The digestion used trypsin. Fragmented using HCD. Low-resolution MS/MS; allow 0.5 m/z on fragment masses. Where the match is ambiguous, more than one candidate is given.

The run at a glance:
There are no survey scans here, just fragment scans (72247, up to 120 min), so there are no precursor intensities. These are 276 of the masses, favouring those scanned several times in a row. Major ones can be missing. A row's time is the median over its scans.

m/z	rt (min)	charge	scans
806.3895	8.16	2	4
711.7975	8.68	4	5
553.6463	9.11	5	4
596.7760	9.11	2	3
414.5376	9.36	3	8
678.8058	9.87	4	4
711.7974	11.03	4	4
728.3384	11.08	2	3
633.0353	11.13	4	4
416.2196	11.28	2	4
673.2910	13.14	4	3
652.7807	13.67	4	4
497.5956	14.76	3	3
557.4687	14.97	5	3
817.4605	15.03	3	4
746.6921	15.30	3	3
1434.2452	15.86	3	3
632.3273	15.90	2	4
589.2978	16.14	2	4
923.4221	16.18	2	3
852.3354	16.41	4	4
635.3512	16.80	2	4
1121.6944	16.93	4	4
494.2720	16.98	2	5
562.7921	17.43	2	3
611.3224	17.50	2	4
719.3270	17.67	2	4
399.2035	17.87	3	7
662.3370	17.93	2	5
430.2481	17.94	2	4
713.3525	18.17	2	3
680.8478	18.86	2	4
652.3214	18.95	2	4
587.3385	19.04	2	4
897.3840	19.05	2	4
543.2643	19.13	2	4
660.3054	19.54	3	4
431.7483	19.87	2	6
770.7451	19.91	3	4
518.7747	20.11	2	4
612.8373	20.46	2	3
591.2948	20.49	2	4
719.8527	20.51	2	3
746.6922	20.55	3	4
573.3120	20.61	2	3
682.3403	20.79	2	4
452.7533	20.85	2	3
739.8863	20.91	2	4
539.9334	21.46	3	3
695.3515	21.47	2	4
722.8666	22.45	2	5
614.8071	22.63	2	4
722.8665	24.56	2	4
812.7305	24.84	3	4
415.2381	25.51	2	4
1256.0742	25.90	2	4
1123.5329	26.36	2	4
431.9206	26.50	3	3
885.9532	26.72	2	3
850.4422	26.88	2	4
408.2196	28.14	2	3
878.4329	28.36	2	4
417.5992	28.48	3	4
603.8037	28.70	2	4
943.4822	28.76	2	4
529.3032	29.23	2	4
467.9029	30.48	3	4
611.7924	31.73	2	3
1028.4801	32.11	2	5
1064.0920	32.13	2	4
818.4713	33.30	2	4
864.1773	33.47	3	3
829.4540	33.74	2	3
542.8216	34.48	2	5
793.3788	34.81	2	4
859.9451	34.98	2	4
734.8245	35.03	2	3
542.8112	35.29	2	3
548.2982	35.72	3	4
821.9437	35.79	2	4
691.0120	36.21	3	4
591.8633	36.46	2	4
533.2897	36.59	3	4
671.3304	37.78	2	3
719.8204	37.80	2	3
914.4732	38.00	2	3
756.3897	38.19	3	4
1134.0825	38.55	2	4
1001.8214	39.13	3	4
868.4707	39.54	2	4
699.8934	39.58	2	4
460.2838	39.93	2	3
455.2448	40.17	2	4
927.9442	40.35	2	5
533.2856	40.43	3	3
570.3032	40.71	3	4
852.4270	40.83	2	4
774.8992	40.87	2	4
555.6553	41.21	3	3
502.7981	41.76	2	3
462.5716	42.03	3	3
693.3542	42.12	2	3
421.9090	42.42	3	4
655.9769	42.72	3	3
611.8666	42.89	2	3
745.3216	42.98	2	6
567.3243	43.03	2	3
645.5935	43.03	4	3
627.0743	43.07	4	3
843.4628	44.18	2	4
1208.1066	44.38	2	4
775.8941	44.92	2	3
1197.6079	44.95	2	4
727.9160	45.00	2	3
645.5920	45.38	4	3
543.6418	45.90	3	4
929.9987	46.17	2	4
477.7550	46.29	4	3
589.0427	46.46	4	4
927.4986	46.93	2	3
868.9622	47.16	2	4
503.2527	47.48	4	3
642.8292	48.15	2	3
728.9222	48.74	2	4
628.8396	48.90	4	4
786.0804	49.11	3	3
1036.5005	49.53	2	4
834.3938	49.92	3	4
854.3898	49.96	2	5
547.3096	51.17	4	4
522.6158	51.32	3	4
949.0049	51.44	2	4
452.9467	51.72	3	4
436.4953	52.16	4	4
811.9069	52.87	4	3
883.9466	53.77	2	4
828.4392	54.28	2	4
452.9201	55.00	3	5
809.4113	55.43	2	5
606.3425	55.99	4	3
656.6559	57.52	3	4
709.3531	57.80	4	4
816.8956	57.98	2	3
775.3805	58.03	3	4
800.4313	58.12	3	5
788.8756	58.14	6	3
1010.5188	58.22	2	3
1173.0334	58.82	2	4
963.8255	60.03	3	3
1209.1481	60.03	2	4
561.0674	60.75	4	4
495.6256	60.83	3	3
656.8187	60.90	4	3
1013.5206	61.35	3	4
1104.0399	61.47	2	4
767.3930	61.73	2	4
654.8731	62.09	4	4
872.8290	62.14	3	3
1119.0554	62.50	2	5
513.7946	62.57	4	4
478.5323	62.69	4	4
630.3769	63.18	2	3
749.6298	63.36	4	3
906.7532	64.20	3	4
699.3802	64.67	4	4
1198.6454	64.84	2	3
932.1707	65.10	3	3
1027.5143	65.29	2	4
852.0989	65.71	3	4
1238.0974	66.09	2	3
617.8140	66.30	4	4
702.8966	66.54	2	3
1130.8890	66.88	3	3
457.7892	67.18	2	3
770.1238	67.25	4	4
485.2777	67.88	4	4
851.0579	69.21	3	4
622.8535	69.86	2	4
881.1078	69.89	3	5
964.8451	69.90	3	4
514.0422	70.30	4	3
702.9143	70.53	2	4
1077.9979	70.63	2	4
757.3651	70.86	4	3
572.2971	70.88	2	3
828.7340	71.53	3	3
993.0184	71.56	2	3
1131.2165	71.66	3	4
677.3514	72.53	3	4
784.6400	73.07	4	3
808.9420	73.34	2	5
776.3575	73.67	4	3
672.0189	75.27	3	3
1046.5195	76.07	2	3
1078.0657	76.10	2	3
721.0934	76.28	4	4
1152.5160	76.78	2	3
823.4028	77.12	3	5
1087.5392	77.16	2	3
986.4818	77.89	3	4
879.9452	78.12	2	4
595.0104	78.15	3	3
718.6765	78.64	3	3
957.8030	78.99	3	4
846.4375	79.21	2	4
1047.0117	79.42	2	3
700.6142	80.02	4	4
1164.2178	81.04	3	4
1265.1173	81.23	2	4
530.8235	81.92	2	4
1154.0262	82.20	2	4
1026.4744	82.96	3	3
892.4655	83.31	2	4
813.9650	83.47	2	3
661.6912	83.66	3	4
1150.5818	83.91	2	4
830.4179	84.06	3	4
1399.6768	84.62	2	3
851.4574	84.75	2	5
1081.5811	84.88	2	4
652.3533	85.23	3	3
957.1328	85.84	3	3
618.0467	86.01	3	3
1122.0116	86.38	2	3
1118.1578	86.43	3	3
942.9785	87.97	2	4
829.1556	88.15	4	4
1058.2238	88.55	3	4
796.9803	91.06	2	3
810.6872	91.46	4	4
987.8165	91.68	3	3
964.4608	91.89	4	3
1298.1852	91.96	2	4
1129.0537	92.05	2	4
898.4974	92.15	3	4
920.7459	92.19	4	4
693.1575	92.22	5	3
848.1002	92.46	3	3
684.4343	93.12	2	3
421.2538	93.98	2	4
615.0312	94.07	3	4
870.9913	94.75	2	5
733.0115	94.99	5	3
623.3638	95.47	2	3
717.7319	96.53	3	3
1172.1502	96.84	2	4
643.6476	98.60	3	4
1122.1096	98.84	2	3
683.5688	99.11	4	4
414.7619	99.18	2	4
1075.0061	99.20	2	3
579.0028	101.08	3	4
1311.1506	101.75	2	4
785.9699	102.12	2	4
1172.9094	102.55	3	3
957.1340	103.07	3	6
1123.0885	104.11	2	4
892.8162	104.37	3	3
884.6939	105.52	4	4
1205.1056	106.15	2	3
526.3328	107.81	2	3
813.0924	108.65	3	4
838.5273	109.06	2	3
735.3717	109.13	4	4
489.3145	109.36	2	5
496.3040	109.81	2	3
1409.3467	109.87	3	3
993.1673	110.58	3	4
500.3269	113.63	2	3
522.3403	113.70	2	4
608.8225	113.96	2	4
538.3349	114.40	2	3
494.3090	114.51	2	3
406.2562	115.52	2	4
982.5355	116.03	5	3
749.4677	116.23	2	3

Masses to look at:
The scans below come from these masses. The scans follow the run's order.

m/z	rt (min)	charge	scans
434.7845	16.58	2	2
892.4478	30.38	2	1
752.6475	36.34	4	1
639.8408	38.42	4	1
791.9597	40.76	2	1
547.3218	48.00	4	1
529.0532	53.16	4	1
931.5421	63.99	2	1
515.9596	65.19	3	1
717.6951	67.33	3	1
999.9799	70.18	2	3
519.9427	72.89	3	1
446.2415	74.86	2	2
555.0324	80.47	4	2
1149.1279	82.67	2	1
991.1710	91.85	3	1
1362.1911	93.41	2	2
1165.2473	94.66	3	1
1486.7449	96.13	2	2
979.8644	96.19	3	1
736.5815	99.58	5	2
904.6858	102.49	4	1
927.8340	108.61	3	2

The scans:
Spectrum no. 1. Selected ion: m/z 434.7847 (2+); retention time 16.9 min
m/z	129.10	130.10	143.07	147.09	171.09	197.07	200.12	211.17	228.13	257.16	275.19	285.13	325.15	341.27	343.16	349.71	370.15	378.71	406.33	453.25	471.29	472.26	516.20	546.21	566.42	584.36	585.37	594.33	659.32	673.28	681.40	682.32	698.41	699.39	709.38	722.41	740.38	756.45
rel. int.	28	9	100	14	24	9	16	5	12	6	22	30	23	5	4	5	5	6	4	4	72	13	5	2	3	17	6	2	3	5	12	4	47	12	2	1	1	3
Peak identities: 147.09 y1 +K | 275.19 y2 +K | 471.29 y4 +PV | 584.36 y5 +L | 698.41 y6 +N | 349.71 y6^2 | 406.33 y7^2 +L | 171.09 b2 +GL | 285.13 b3 +N | 594.33 b6 +LPV | 722.41 b7 +K | 129.10 y1-H2O | 453.25 y4-H2O | 681.40 y6-NH3 | 143.07 a2 | 370.15 a4 | 472.26 y4 13C | 585.37 y5 13C | 682.32 y6-NH3 13C | 699.39 y6 13C
Proposed sequence: GLNLPVKK (99%)

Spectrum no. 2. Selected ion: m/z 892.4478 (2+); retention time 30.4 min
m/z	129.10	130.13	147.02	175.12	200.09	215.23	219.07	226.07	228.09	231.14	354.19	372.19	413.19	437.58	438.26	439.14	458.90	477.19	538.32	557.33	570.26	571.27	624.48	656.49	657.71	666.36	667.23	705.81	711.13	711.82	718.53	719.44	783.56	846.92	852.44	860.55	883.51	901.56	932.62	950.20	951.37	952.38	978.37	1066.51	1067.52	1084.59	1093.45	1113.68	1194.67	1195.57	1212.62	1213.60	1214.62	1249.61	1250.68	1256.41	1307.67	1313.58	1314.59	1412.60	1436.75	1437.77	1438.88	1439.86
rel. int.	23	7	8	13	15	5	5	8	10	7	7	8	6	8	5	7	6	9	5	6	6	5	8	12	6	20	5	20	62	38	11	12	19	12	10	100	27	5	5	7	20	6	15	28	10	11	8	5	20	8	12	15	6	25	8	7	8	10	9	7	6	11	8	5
Peak identities: 147.02 y1 +K | 477.19 y4 +SRS | 624.48 y5 +F | 1066.51 y9 | 1194.67 y10 +K | 1436.75 y12 +LE | 783.56 y13^2 +E | 219.07 b2 +MS | 718.53 b6 | 1307.67 b11 | 129.10 y1-H2O | 372.19 y3-H2O | 932.62 a8 | 883.51 p-H2O^2 | 1067.52 y9 13C | 1195.57 y10 13C
Proposed sequence: MSELEKLEEAFSRSK (99%)

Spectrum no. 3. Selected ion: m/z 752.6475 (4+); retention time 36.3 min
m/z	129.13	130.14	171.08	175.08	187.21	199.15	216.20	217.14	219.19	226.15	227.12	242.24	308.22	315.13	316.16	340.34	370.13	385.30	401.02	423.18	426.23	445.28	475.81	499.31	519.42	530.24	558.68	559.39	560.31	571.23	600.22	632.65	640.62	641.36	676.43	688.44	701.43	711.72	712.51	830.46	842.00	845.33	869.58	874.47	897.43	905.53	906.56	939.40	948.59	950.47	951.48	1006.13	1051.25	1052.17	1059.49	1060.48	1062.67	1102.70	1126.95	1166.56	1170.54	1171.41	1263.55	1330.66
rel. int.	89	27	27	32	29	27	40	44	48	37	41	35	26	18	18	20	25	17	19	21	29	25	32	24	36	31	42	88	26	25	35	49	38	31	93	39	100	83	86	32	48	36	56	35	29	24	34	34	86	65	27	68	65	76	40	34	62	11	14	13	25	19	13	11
Peak identities: 175.08 y1 +R | 426.23 y4 +GHG | 950.47 y9 | 475.81 y9^2 | 711.72 y14^2 | 842.00 y16^2 +FI | 1062.67 y21^2 | 869.58 y25^3 | 401.02 b4 | 1263.55 y12-NH3 | 519.42 b10^2 or y10^2 | 676.43 y20^3 or y13^2 | 1126.95 y22^2 or b22^2 | 1166.56 y11 or b11 | 951.48 y9 13C
Proposed sequence: GSQQLQLKPGESAFIAANESPVTVKGHGR at M+1 (40%) / GSQQLQ(deam)LKPGESAFIAANESPVTVKGHGR (20%) / GSQQ(deam)LQLKPGESAFIAANESPVTVKGHGR (10%) / GSQ(deam)QLQLKPGESAFIAANESPVTVKGHGR (5%)

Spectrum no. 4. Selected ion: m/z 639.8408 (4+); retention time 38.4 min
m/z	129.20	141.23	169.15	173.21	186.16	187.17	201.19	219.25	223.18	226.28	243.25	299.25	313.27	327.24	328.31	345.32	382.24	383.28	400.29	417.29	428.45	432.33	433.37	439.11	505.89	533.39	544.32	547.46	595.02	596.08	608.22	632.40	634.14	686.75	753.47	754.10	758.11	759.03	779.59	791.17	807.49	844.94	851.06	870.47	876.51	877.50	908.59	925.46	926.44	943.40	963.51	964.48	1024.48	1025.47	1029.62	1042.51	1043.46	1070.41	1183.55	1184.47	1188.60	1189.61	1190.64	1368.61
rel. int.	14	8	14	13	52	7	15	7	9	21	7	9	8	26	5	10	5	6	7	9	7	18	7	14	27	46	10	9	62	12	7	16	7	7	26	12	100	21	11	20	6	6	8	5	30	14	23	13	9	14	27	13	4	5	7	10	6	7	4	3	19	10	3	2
Peak identities: 345.32 y3 +GIR | 173.21 y3^2 | 432.33 y4 +S | 533.39 y5 +T | 632.40 y6 +V | 779.59 y7 +F | 876.51 y8 +P | 439.11 y8^2 | 963.51 y9 +S | 1188.60 y11 +PK | 595.02 y11^2 | 758.11 y14^2 +PND | 505.89 y14^3 | 807.49 y15^2 +V | 851.06 y16^2 +S | 908.59 y17^2 +N(deam) | 1029.62 y19^2 +NK | 686.75 y19^3 | 753.47 y21^3 +TV | 791.17 y22^3 +I | 186.16 b2 +AN | 299.25 b3 +I | 400.29 b4 +T | 943.40 b9 | 1042.51 b10 +V | 1368.61 b13 +PND | 327.24 y3-H2O | 169.15 b2-NH3 | 382.24 b4-H2O | 383.28 b4-NH3 | 925.46 b9-H2O | 1024.48 b10-H2O | 1025.47 b10-NH3 | 433.37 y4 13C | 877.50 y8 13C | 926.44 b9-H2O 13C | 964.48 y9 13C | 1043.46 b10 13C | 1189.61 y11 13C
Proposed sequence: ANITVNKN(deam)SVPNDPKSPFVTSGIR (80%) / ANITVN(deam)KNSVPNDPKSPFVTSGIR (20%)

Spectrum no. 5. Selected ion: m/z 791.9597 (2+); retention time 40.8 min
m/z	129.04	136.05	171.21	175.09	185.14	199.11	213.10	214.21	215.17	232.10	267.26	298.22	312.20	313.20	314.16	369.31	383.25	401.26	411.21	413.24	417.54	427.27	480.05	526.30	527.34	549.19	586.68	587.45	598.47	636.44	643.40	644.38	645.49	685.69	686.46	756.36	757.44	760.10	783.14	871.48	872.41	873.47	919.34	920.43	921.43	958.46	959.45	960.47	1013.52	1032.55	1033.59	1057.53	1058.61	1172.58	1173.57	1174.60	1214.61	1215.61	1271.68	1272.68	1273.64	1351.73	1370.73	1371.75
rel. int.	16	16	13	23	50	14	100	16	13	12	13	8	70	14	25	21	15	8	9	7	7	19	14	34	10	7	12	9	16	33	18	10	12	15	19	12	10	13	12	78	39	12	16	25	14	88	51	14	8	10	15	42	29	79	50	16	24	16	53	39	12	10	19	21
Peak identities: 175.09 y1 +R | 645.49 y5 | 871.48 y7 +PE | 958.46 y8 +S | 1057.53 y9 +V | 1172.58 y10 +D | 1271.68 y11 +V | 636.44 y11^2 | 1370.73 y12 +V | 213.10 b2 +VL | 312.20 b3 +V | 411.21 b4 +V | 526.30 b5 +D | 756.36 y6-H2O | 920.43 b9-H2O | 185.14 a2 | 383.25 a4 | 783.14 p-H2O^2 | 872.41 y7 13C | 921.43 b9-H2O 13C | 959.45 y8 13C | 1058.61 y9 13C | 1173.57 y10 13C | 1272.68 y11 13C
Proposed sequence: VLVVDVSPETQLKR (99%)

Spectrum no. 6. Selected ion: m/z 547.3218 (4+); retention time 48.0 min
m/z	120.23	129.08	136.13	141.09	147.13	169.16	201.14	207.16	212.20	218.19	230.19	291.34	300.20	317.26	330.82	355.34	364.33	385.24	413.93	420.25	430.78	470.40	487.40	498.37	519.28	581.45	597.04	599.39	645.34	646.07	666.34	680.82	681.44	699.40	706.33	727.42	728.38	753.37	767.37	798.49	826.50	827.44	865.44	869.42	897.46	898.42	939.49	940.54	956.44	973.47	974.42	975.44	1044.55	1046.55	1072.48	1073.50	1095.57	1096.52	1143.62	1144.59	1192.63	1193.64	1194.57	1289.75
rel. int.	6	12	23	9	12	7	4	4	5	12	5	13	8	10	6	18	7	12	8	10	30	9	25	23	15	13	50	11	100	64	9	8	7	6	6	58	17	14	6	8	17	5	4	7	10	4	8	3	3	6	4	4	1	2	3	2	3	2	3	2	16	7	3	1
Peak identities: 147.13 y1 +K | 218.19 y2 +A | 317.26 y3 +V | 767.37 y7 | 939.49 y9 +TA | 1095.57 y11 +GV | 1192.63 y12 +P | 597.04 y12^2 | 1289.75 y13 +P | 645.34 y13^2 | 430.78 y13^3 | 487.40 y15^3 +VA | 385.24 b3 +(ac)-KTL | 498.37 b4 +L | 599.39 b5 +T | 727.42 b6 +Q | 364.33 b6^2 | 826.50 b7 +V | 413.93 b7^2 | 897.46 b8 +A | 129.08 y1-H2O | 201.14 y2-NH3 | 581.45 b5-H2O | 291.34 b5-H2O^2 | 355.34 b6-H2O^2 | 699.40 a6 | 798.49 a7 | 300.20 y3-NH3 or b5^2 | 470.40 y9^2 or a4 | 666.34 b13-NH3^2 or b13-H2O^2 | 728.38 b6 13C | 827.44 b7 13C | 898.42 b8 13C | 940.54 y9 13C | 1096.52 y11 13C | 1193.64 y12 13C
Proposed sequence: (ac)-KTLLTQVAPPGVTAHVVDVAK (30%) / K(ac)TLLTQVAPPGVTAHVVDVAK (15%)

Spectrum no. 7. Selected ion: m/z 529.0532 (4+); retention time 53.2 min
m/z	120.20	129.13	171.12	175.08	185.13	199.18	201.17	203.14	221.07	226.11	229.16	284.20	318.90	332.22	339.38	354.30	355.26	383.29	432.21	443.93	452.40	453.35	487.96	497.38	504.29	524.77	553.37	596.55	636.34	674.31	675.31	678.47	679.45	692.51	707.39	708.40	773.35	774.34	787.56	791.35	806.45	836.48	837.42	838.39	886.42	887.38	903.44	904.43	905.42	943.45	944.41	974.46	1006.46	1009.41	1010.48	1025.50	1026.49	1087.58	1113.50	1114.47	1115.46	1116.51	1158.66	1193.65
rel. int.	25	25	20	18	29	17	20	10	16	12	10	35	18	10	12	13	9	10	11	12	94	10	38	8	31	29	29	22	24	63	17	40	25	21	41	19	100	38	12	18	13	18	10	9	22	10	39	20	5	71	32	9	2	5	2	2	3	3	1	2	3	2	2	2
Peak identities: 175.08 y1 +R | 432.21 y3 +KE | 636.34 y5 +GF | 318.90 y5^2 | 707.39 y6 +A | 354.30 y6^2 | 806.45 y7 +V | 903.44 y8 +P | 974.46 y9 +A | 487.96 y9^2 | 1087.58 y10 +L | 1158.66 y11 +A | 284.20 b5^2 | 1026.49 b9 | 226.11 b2-NH3 | 791.35 b7-NH3 | 1009.41 b9-NH3 | 452.40 y8^2 or b4-H2O | 886.42 y16^2 or y8-NH3 | 524.77 p-H2O^4 | 120.20 imm F | 708.40 y6 13C | 904.43 y8 13C | 1010.48 b9-NH3 13C
Proposed sequence: QNVKPQLFALAPVAGFKER (99%)

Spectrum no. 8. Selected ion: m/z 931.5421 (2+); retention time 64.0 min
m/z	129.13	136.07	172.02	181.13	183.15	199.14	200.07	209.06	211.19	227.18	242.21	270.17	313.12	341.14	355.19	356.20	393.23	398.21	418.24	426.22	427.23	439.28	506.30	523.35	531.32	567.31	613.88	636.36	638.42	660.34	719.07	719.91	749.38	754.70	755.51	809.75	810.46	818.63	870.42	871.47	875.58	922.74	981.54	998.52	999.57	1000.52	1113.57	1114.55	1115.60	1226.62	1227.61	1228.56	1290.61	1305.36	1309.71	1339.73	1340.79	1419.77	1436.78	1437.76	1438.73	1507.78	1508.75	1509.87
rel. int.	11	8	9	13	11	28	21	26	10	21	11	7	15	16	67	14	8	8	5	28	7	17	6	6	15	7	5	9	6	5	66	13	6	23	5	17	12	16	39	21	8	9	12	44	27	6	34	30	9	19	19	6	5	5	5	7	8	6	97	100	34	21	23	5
Peak identities: 418.24 y3 +RDK | 531.32 y4 +L | 660.34 y5 +E | 870.42 y7 +PL | 998.52 y8 +Q | 1113.57 y9 +D | 1226.62 y10 +I | 613.88 y10^2 | 1339.73 y11 +L | 1436.78 y12 +P | 719.07 y12^2 | 1507.78 y13 +A | 754.70 y13^2 | 818.63 y14^2 +Q | 227.18 b2 +LL | 355.19 b3 +Q | 426.22 b4 +A | 523.35 b5 +P | 636.36 b6 +L | 749.38 b7 +I | 129.13 y1-H2O | 981.54 y8-NH3 | 1419.77 y12-NH3 | 209.06 b2-H2O | 506.30 b5-NH3 | 199.14 a2 | 398.21 a4 | 922.74 p-H2O^2 | 356.20 b3 13C | 427.23 b4 13C | 871.47 y7 13C | 999.57 y8 13C | 1114.55 y9 13C | 1437.76 y12 13C | 1508.75 y13 13C
Proposed sequence: LLQAPLIDQPLELRDK (99%)

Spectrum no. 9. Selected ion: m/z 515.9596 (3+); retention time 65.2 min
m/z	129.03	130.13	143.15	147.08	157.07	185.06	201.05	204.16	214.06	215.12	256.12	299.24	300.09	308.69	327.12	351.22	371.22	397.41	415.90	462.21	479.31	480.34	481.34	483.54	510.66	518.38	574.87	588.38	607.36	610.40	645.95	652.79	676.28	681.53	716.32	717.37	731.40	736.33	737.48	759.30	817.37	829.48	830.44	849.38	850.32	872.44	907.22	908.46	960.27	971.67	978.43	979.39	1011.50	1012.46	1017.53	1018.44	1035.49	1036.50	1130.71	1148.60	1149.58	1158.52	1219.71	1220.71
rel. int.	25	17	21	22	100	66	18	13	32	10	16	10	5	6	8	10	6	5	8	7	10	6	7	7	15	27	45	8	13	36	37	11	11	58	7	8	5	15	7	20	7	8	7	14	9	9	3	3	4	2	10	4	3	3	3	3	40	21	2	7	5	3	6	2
Peak identities: 147.08 y1 +K | 204.16 y2 +G | 351.22 y3 +F | 479.31 y4 +Q | 607.36 y5 +K | 736.33 y6 +E | 849.38 y7 +I | 978.43 y8 +Q(deam) | 1035.49 y9 +G | 518.38 y9^2 | 1148.60 y10 +L | 574.87 y10^2 | 1219.71 y11 +A | 610.40 y11^2 | 645.95 y12^2 +A | 681.53 y13^2 +A | 185.06 b2 +AL | 256.12 b3 +A | 327.12 b4 +A | 129.03 y1-H2O | 462.21 y4-NH3 | 1017.53 y9-H2O | 157.07 a2 | 299.24 a4 | 737.48 y6 13C | 850.32 y7 13C | 979.39 y8 13C | 1036.50 y9 13C | 1149.58 y10 13C | 1220.71 y11 13C
Proposed sequence: ALAAALGQ(deam)IEKQFGK (95%)

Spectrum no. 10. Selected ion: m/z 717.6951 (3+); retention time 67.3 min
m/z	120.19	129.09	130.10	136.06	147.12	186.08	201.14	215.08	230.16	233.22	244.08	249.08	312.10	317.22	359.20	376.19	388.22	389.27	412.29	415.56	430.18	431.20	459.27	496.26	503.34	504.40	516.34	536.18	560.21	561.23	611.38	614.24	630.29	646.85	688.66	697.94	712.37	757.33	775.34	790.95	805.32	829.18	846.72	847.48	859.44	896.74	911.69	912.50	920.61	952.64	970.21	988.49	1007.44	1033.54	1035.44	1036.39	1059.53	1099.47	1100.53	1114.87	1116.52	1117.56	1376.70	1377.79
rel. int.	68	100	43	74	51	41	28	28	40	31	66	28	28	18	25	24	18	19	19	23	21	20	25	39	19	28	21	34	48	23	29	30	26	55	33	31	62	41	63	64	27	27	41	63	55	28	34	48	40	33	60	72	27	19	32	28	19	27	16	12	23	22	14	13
Peak identities: 147.12 y1 +K | 359.20 y3 +LV | 496.26 y4 +H | 611.38 y5 +D | 712.37 y6 +T | 859.44 y7 +F | 430.18 y7^2 | 988.49 y8 +E | 1116.52 y9 +Q | 1376.70 y11 +PY | 688.66 y11^2 | 911.69 y15^2 | 775.34 b7 | 388.22 b7^2 | 1035.44 b9 +PY | 646.85 b11^2 +QE | 896.74 b15^2 | 129.09 y1-H2O | 1099.47 y9-NH3 | 312.10 b3-H2O | 459.27 b4-H2O | 560.21 b5-H2O | 757.33 b7-H2O | 120.19 imm F | 136.06 imm Y | 561.23 b5-H2O 13C | 1100.53 y9-NH3 13C | 1377.79 y11 13C
Proposed sequence: ETVFTKS(-h2o)PYQEFTDHLVK (40%) / E(-h2o)TVFTKSPYQEFTDHLVK (30%) / ET(-h2o)VFTKSPYQEFTDHLVK (15%)

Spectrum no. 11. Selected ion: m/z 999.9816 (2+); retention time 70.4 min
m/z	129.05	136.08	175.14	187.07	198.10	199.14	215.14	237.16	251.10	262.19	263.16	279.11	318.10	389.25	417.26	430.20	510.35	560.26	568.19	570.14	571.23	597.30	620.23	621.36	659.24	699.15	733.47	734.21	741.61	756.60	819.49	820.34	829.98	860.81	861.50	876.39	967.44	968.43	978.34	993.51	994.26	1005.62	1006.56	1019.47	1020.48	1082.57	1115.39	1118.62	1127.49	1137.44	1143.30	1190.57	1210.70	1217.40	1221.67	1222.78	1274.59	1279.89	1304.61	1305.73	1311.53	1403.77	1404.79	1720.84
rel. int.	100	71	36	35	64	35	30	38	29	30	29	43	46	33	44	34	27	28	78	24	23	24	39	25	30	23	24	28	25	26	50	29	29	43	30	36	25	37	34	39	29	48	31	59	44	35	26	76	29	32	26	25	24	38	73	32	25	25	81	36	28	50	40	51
Peak identities: 262.19 y2 +DK | 876.39 y8 | 1005.62 y9 +E | 1118.62 y10 +L | 560.26 y10^2 | 1304.61 y12 +SV | 1403.77 y13 +V | 1720.84 y16 +PGY | 860.81 y16^2 | 279.11 b2 +MM(ox) | 1210.70 b11 | 129.05 y1-H2O | 251.10 a2 | 568.19 a5 | 136.08 imm Y | 1006.56 y9 13C | 1305.73 y12 13C | 1404.79 y13 13C
Proposed sequence: MM(ox)PGYVSVLESNLTAQDK (85%) / M(ox)MPGYVSVLESNLTAQDK (10%)

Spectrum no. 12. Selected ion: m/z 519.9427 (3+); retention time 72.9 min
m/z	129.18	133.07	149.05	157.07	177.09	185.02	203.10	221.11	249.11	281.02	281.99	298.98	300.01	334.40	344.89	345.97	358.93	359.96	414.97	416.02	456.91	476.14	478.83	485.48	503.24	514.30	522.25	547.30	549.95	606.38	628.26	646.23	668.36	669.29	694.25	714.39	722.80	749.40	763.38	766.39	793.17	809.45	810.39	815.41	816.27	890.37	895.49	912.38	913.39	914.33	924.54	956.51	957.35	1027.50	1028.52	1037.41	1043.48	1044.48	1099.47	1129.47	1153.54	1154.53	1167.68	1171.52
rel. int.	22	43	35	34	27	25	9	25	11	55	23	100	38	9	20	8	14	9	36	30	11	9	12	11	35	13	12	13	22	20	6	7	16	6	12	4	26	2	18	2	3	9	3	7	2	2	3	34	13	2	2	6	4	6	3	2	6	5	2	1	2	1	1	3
Peak identities: 668.36 y5 | 815.41 y6 +F | 912.38 y7 +P | 456.91 y7^2 | 1043.48 y8 +M | 522.25 y8^2 | 1171.52 y9 +K | 694.25 y11^2 +TD | 722.80 y12^2 +G | 646.23 b6 | 890.37 b8 +PF | 1037.41 b9 +F | 129.18 y1-H2O | 503.24 y4-H2O | 895.49 y7-NH3 | 628.26 b6-H2O | 514.30 p-H2O^3 | 669.29 y5 13C | 816.27 y6 13C | 913.39 y7 13C
Proposed sequence: LGTDKMPFFFNLK (90%)

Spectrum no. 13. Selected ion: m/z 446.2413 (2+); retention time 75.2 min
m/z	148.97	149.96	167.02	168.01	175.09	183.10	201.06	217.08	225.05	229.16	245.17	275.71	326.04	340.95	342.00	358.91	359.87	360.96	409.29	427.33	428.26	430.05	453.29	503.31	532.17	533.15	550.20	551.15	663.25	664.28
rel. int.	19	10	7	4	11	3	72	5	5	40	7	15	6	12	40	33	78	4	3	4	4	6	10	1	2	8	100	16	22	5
Peak identities: 175.09 y1 +R | 453.29 y3 +FM | 550.20 y4 +P | 275.71 y4^2 | 663.25 y5 +L | 229.16 b2 +DL | 342.00 b3 +L | 532.17 y4-H2O | 533.15 y4-NH3 | 201.06 a2 | 551.15 y4 13C | 664.28 y5 13C
Proposed sequence: DLLPFMR (98%)

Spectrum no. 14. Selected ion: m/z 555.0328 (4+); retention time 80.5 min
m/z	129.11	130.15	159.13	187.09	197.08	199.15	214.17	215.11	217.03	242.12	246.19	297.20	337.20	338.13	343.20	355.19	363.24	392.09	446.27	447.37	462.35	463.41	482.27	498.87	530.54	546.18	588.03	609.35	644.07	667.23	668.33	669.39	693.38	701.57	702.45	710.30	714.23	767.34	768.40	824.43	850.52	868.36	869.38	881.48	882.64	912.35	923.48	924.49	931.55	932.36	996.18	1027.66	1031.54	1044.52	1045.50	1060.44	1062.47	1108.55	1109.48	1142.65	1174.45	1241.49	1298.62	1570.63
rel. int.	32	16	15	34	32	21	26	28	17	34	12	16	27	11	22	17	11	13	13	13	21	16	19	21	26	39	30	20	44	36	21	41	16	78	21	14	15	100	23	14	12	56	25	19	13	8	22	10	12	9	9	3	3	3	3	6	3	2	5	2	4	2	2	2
Peak identities: 297.20 y5^2 | 923.48 y8 +AMK | 1060.44 y9 +H | 392.09 y10^3 +L | 644.07 y11^2 +I | 701.57 y12^2 +D | 767.34 y13^2 +M | 881.48 y15^2 +DN | 242.12 b2 +QL | 355.19 b3 +L | 343.20 b6^2 +TDN | 931.55 b8 +MD | 1044.52 b9 +I | 129.11 y1-H2O | 337.20 b3-H2O | 667.23 b6-H2O | 214.17 a2 | 924.49 y8 13C | 932.36 b8 13C | 1045.50 b9 13C
Proposed sequence: QLLTDNMDILHAMKDALM(ox)K (65%) / QLLTDNMDILHAM(ox)KDALMK (30%)

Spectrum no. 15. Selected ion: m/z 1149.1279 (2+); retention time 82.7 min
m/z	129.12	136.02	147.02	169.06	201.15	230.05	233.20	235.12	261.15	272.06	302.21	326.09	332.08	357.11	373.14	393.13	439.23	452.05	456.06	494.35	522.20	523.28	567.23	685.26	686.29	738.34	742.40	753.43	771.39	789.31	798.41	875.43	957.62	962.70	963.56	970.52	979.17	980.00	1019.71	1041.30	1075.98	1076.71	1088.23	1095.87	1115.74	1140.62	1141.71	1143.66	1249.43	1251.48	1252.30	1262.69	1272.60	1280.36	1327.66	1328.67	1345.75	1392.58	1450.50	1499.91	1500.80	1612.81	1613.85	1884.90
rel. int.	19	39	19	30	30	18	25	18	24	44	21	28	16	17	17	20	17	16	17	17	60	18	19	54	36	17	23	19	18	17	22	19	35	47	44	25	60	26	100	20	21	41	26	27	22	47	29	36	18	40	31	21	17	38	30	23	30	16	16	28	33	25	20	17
Peak identities: 147.02 y1 +K | 373.14 y3 +LL | 1115.74 y9 | 1327.66 y11 +LV | 1499.91 y13 +GD | 1612.81 y14 +I | 201.15 b2 +AE | 272.06 b3 +A | 522.20 b5 +IH | 685.26 b6 +Y | 798.41 b7 +I | 1019.71 b18^2 | 1075.98 b19^2 +L | 129.12 y1-H2O | 357.11 a4 | 970.52 y8-NH3 or b9 | 136.02 imm Y | 523.28 b5 13C | 1328.67 y11 13C | 1613.85 y14 13C
Proposed sequence: AEAIHYIGDLVQRTEVELLK (99%)

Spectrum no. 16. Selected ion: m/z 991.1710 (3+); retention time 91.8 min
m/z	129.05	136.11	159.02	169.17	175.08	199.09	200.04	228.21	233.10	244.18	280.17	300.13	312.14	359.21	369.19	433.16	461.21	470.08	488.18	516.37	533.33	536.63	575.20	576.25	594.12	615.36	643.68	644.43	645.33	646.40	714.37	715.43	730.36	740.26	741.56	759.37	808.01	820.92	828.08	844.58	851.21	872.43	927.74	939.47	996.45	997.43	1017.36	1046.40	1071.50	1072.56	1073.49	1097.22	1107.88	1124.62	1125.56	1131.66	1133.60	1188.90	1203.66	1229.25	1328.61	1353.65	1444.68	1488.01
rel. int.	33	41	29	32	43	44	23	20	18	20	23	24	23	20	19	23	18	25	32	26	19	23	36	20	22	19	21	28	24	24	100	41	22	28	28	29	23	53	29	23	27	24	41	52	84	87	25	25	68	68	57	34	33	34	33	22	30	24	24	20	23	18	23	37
Peak identities: 175.08 y1 +R | 359.21 y3 +AI | 488.18 y4 +E | 714.37 y6 +PE | 939.47 y8 +PQ | 996.45 y9 +G | 1124.62 y10 +Q | 1328.61 y12 +GF | 1107.88 y20^2 | 851.21 b16^2 | 1017.36 b19^2 +FQG | 136.11 imm Y
Proposed sequence: AIPTVYLFQNGQPVDGFQGPQPEEAIR (90%)

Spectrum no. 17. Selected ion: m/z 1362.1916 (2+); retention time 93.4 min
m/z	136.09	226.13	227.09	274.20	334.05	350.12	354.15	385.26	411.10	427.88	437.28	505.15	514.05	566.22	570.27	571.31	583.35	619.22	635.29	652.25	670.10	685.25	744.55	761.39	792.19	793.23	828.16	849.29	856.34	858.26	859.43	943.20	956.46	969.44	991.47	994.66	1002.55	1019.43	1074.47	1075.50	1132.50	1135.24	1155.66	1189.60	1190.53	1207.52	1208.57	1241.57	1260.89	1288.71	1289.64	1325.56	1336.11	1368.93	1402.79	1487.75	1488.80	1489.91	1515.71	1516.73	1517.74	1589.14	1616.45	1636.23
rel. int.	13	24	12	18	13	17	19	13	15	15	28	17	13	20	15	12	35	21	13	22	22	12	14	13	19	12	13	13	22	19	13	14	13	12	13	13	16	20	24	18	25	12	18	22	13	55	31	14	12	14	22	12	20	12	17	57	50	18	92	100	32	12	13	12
Peak identities: 1207.52 y10 | 334.05 b3 +FVS | 858.26 b8 | 1189.60 b11 +PSF | 1288.71 b12 +V | 1402.79 b13 +N | 1515.71 b14 +I | 1516.73 y13-NH3 | 1487.75 a14 | 136.09 imm Y | 859.43 b8 13C | 1190.53 b11 13C | 1208.57 y10 13C | 1517.74 y13-NH3 13C
Proposed sequence: FVSVGPRDPSFVNIPQQTQSWYLG at M+1 (70%)

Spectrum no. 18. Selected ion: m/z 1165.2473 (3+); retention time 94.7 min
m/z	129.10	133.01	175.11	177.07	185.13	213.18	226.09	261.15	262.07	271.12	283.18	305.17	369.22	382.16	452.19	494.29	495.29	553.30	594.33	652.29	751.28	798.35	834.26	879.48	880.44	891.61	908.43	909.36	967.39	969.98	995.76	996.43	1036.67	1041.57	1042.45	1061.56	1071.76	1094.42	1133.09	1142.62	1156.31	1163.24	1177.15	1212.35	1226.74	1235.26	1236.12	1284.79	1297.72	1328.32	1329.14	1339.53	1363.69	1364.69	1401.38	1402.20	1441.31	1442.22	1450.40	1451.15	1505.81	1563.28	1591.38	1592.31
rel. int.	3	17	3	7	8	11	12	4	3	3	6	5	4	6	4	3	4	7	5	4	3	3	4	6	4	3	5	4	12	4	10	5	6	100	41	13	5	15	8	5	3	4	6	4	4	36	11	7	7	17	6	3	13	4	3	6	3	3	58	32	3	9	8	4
Peak identities: 305.17 y3 +TGK | 452.19 y4 +F | 553.30 y5 +T | 652.29 y6 +V | 751.28 y7 +V | 879.48 y9 +GA | 995.76 y18^2 | 1235.26 y22^2 | 1284.79 y23^2 +V | 1328.32 y24^2 +S | 1450.40 y26^2 +PF | 967.39 y26^3 | 1591.38 y29^2 +GPQ | 1061.56 y29^3 | 1094.42 y30^3 +V | 213.18 b2 +IV | 369.22 b4 +VG | 594.33 b6 +PQ | 1339.53 b13 | 129.10 y1-H2O | 1133.09 y20-H2O^2 | 1441.31 y26-H2O^2 | 908.43 b9-NH3 | 185.13 a2 | 880.44 y9 13C
Proposed sequence: IVVGPQPFSVGEEYPWLAERDEDGAVVTFTGK at M+1 (55%)

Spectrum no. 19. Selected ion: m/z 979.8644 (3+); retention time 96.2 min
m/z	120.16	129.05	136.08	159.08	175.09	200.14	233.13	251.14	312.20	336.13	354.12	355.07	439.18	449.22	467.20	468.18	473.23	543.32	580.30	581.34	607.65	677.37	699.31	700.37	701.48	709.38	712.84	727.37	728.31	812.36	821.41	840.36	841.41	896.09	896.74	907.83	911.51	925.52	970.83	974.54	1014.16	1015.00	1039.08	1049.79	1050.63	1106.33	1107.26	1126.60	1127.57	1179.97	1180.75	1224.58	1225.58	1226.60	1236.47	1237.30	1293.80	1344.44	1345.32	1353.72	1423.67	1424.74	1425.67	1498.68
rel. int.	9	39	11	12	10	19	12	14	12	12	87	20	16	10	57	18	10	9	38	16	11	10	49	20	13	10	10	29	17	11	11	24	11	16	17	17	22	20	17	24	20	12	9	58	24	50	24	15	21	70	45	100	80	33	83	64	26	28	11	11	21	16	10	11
Peak identities: 175.09 y1 +R | 473.23 y4 +LQG | 699.31 y6 +PE | 812.36 y7 +I | 925.52 y8 +L | 1127.57 y10 +SD | 1224.58 y11 +P | 1423.67 y13 +AK | 712.84 y13^2 | 970.83 y18^2 | 1014.16 y19^2 +S | 1049.79 y20^2 +A | 1106.33 y21^2 +I | 1179.97 y22^2 +F | 1236.47 y23^2 +L | 907.83 y25^3 +HI | 354.12 b3 +TDH | 467.20 b4 +I | 580.30 b5 +L | 727.37 b6 +F | 840.36 b7 +I | 911.51 b8 +A | 1126.60 b11 +SGA | 1353.72 b25^2 | 336.13 b3-H2O | 449.22 b4-H2O | 439.18 a4 | 709.38 b6-H2O or b20^3 | 120.16 imm F | 355.07 b3 13C | 468.18 b4 13C | 581.34 b5 13C | 700.37 y6 13C | 728.31 b6 13C | 841.41 b7 13C | 1225.58 y11 13C | 1424.74 y13 13C
Proposed sequence: TDHILFIASGAFQIAKPSDLIPELQGR (99%)

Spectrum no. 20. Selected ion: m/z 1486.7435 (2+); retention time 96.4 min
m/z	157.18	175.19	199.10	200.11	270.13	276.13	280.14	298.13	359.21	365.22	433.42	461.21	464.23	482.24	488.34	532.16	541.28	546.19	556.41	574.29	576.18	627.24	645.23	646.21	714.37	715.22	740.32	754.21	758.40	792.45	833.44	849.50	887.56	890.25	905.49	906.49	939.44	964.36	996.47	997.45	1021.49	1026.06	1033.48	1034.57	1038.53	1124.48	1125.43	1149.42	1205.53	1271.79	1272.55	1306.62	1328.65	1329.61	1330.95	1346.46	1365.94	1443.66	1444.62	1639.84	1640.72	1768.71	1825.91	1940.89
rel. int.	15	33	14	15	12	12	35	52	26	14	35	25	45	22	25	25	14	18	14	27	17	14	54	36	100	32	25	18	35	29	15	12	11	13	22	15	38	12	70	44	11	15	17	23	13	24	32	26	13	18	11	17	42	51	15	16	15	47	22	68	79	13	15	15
Peak identities: 175.19 y1 +R | 359.21 y3 +AI | 488.34 y4 +E | 714.37 y6 +PE | 939.44 y8 +PQ | 996.47 y9 +G | 1125.43 y10 +Q(deam) | 1272.55 y11 +F | 1329.61 y12 +G | 1444.62 y13 +D | 1640.72 y15 +PV | 1768.71 y16 +Q | 1825.91 y17 +G | 1034.57 y19^2 +QN | 1346.46 y24^2 | 482.24 b5 | 645.23 b6 +Y | 758.40 b7 +L | 905.49 b8 +F | 1033.48 b9 +Q | 270.13 y2-H2O | 365.22 b4-H2O | 464.23 b5-H2O | 627.24 b6-H2O | 740.32 b7-H2O | 887.56 b8-H2O | 157.18 a2 | 715.22 y6 13C | 906.49 b8 13C | 997.45 y9 13C
Proposed sequence: AIPTVYLFQNGQPVDGFQ(deam)GPQPEEAIR (35%) / AIPTVYLFQN(deam)GQPVDGFQGPQPEEAIR (35%) / AIPTVYLFQNGQ(deam)PVDGFQGPQPEEAIR (20%)

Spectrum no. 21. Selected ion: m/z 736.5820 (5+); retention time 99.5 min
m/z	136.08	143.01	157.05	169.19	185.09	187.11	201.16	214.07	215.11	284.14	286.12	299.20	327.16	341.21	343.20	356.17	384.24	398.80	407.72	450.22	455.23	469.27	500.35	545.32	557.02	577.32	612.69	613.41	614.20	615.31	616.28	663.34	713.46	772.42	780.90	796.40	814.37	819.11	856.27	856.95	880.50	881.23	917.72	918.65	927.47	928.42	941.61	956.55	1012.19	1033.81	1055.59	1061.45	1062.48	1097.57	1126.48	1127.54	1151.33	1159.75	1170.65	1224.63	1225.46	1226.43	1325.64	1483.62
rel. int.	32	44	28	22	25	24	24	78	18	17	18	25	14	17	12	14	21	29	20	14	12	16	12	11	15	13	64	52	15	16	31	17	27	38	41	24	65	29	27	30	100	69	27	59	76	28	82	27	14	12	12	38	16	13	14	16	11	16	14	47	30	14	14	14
Peak identities: 545.32 y4 | 1127.54 y10 | 1224.63 y11 +P | 612.69 y11^2 | 1170.65 y21^2 | 780.90 y21^3 | 880.50 y24^3 +GEL | 187.11 b2 +VS | 343.20 b3 +R | 713.46 b7 | 814.37 b8 +T | 407.72 b8^2 | 927.47 b9 +I | 1097.57 b11 +IG | 1159.75 b22^2 | 157.05 y1-H2O | 169.19 b2-H2O | 796.40 b8-H2O | 1483.62 b15 or y27^2 | 1225.46 y11 13C
Proposed sequence: VSRPSADTIIGELSGMAK(ac)DFLSHPGGIAHFEQLR (35%)

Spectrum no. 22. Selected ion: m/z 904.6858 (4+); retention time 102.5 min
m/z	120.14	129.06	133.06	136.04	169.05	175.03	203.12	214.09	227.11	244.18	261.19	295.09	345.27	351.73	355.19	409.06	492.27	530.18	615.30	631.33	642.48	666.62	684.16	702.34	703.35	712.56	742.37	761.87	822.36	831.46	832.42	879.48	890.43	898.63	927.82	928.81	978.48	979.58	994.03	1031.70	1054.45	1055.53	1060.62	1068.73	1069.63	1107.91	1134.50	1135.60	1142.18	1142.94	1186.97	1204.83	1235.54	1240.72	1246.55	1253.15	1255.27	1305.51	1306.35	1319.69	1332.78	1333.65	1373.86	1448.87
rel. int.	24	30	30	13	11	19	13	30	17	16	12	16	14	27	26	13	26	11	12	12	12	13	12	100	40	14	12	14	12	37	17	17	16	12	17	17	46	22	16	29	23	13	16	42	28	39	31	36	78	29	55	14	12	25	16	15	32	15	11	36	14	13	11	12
Peak identities: 175.03 y1 +R | 345.27 y3 +GL | 492.27 y4 +F | 702.34 y6 +PL | 351.73 y6^2 | 831.46 y7 +E | 978.48 y8 +F | 1235.54 y10 +EQ | 1332.78 y11 +P | 1204.83 y20^2 | 1107.91 y28^3 | 295.09 b2 +FM(ox) | 409.06 b3 +N | 890.43 b15^2 | 1068.73 b18^2 +LNE | 1142.18 b19^2 +F | 761.87 b19^3 | 1255.27 b21^2 +PE | 1305.51 y22^2 or b11-NH3 | 120.14 imm F | 703.35 y6 13C | 832.42 y7 13C | 979.58 y8 13C | 1333.65 y11 13C
Proposed sequence: FM(ox)NLAFQHMADTAERLNEFPEQFEPLFGLR at M+1 (90%)

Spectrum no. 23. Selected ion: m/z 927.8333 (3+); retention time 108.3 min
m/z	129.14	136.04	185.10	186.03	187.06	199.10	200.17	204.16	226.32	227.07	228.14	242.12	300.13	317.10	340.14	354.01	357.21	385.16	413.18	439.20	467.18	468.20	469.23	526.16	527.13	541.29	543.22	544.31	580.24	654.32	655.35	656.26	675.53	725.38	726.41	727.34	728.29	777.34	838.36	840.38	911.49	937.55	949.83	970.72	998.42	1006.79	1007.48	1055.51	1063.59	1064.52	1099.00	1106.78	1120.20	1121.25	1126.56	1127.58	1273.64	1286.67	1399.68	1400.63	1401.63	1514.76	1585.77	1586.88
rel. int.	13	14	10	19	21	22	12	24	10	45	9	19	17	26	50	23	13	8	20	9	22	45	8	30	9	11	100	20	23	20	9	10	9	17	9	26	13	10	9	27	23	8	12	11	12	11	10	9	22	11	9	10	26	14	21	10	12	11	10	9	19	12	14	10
Relative to scan 19, the neutral mass is about 156.09 Da lighter. The peaks in common include that scan's b3, b4, b5, b6, b7, b8 and b11. Shifted by that mass: that scan's y4 to 317.10 (y3 here), y6 to 543.22 (y5 here), y7 to 656.26 (y6 here).
Peak identities: 204.16 y2 +QG | 317.10 y3 +L | 543.22 y5 +PE | 656.26 y6 +I | 354.01 b3 +TDH | 467.18 b4 +I | 580.24 b5 +L | 727.34 b6 +F | 840.38 b7 +I | 911.49 b8 +A | 1055.51 b10 +SG | 1126.56 b11 +A | 1273.64 b12 +F | 1401.63 b13 +Q | 1514.76 b14 +I | 1585.77 b15 +A | 949.83 b18^2 +KPS | 1007.48 b19^2 +D | 1063.59 b20^2 +L | 1120.20 b21^2 +I | 186.03 y2-H2O | 187.06 y2-NH3 | 300.13 y3-NH3 | 526.16 y5-NH3 | 199.10 b2-H2O | 439.20 a4 | 527.13 y5-NH3 13C | 544.31 y5 13C | 728.29 b6 13C | 1127.58 b11 13C | 1586.88 b15 13C
Proposed sequence: TDHILFIASGAFQIAKPSDLIPELQG (99%)

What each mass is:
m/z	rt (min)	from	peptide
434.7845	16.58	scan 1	GLNLPVKK
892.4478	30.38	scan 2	MSELEKLEEAFSRSK
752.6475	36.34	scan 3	GSQQLQLKPGESAFIAANESPVTVKGHGR at M+1 (only a guess)
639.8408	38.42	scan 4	ANITVNKN(deam)SVPNDPKSPFVTSGIR (site uncertain)
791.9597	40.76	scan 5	VLVVDVSPETQLKR
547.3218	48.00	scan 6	(ac)-KTLLTQVAPPGVTAHVVDVAK (only a guess)
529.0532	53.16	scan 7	QNVKPQLFALAPVAGFKER
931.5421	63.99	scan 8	LLQAPLIDQPLELRDK
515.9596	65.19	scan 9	ALAAALGQ(deam)IEKQFGK
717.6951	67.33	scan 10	ETVFTKS(-h2o)PYQEFTDHLVK (site uncertain)
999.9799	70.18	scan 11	MM(ox)PGYVSVLESNLTAQDK (site uncertain)
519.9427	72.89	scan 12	LGTDKMPFFFNLK
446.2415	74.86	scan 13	DLLPFMR
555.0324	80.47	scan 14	QLLTDNMDILHAMKDALM(ox)K (site uncertain)
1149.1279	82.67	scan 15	AEAIHYIGDLVQRTEVELLK
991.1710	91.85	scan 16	AIPTVYLFQNGQPVDGFQGPQPEEAIR
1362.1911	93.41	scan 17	FVSVGPRDPSFVNIPQQTQSWYLG at M+1 (uncertain)
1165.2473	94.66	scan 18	IVVGPQPFSVGEEYPWLAERDEDGAVVTFTGK at M+1 (uncertain)
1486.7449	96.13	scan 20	AIPTVYLFQNGQPVDGFQ(deam)GPQPEEAIR (site uncertain)
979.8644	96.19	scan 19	TDHILFIASGAFQIAKPSDLIPELQGR
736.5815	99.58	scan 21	VSRPSADTIIGELSGMAK(ac)DFLSHPGGIAHFEQLR (only a guess)
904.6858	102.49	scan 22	FM(ox)NLAFQHMADTAERLNEFPEQFEPLFGLR at M+1
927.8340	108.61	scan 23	TDHILFIASGAFQIAKPSDLIPELQG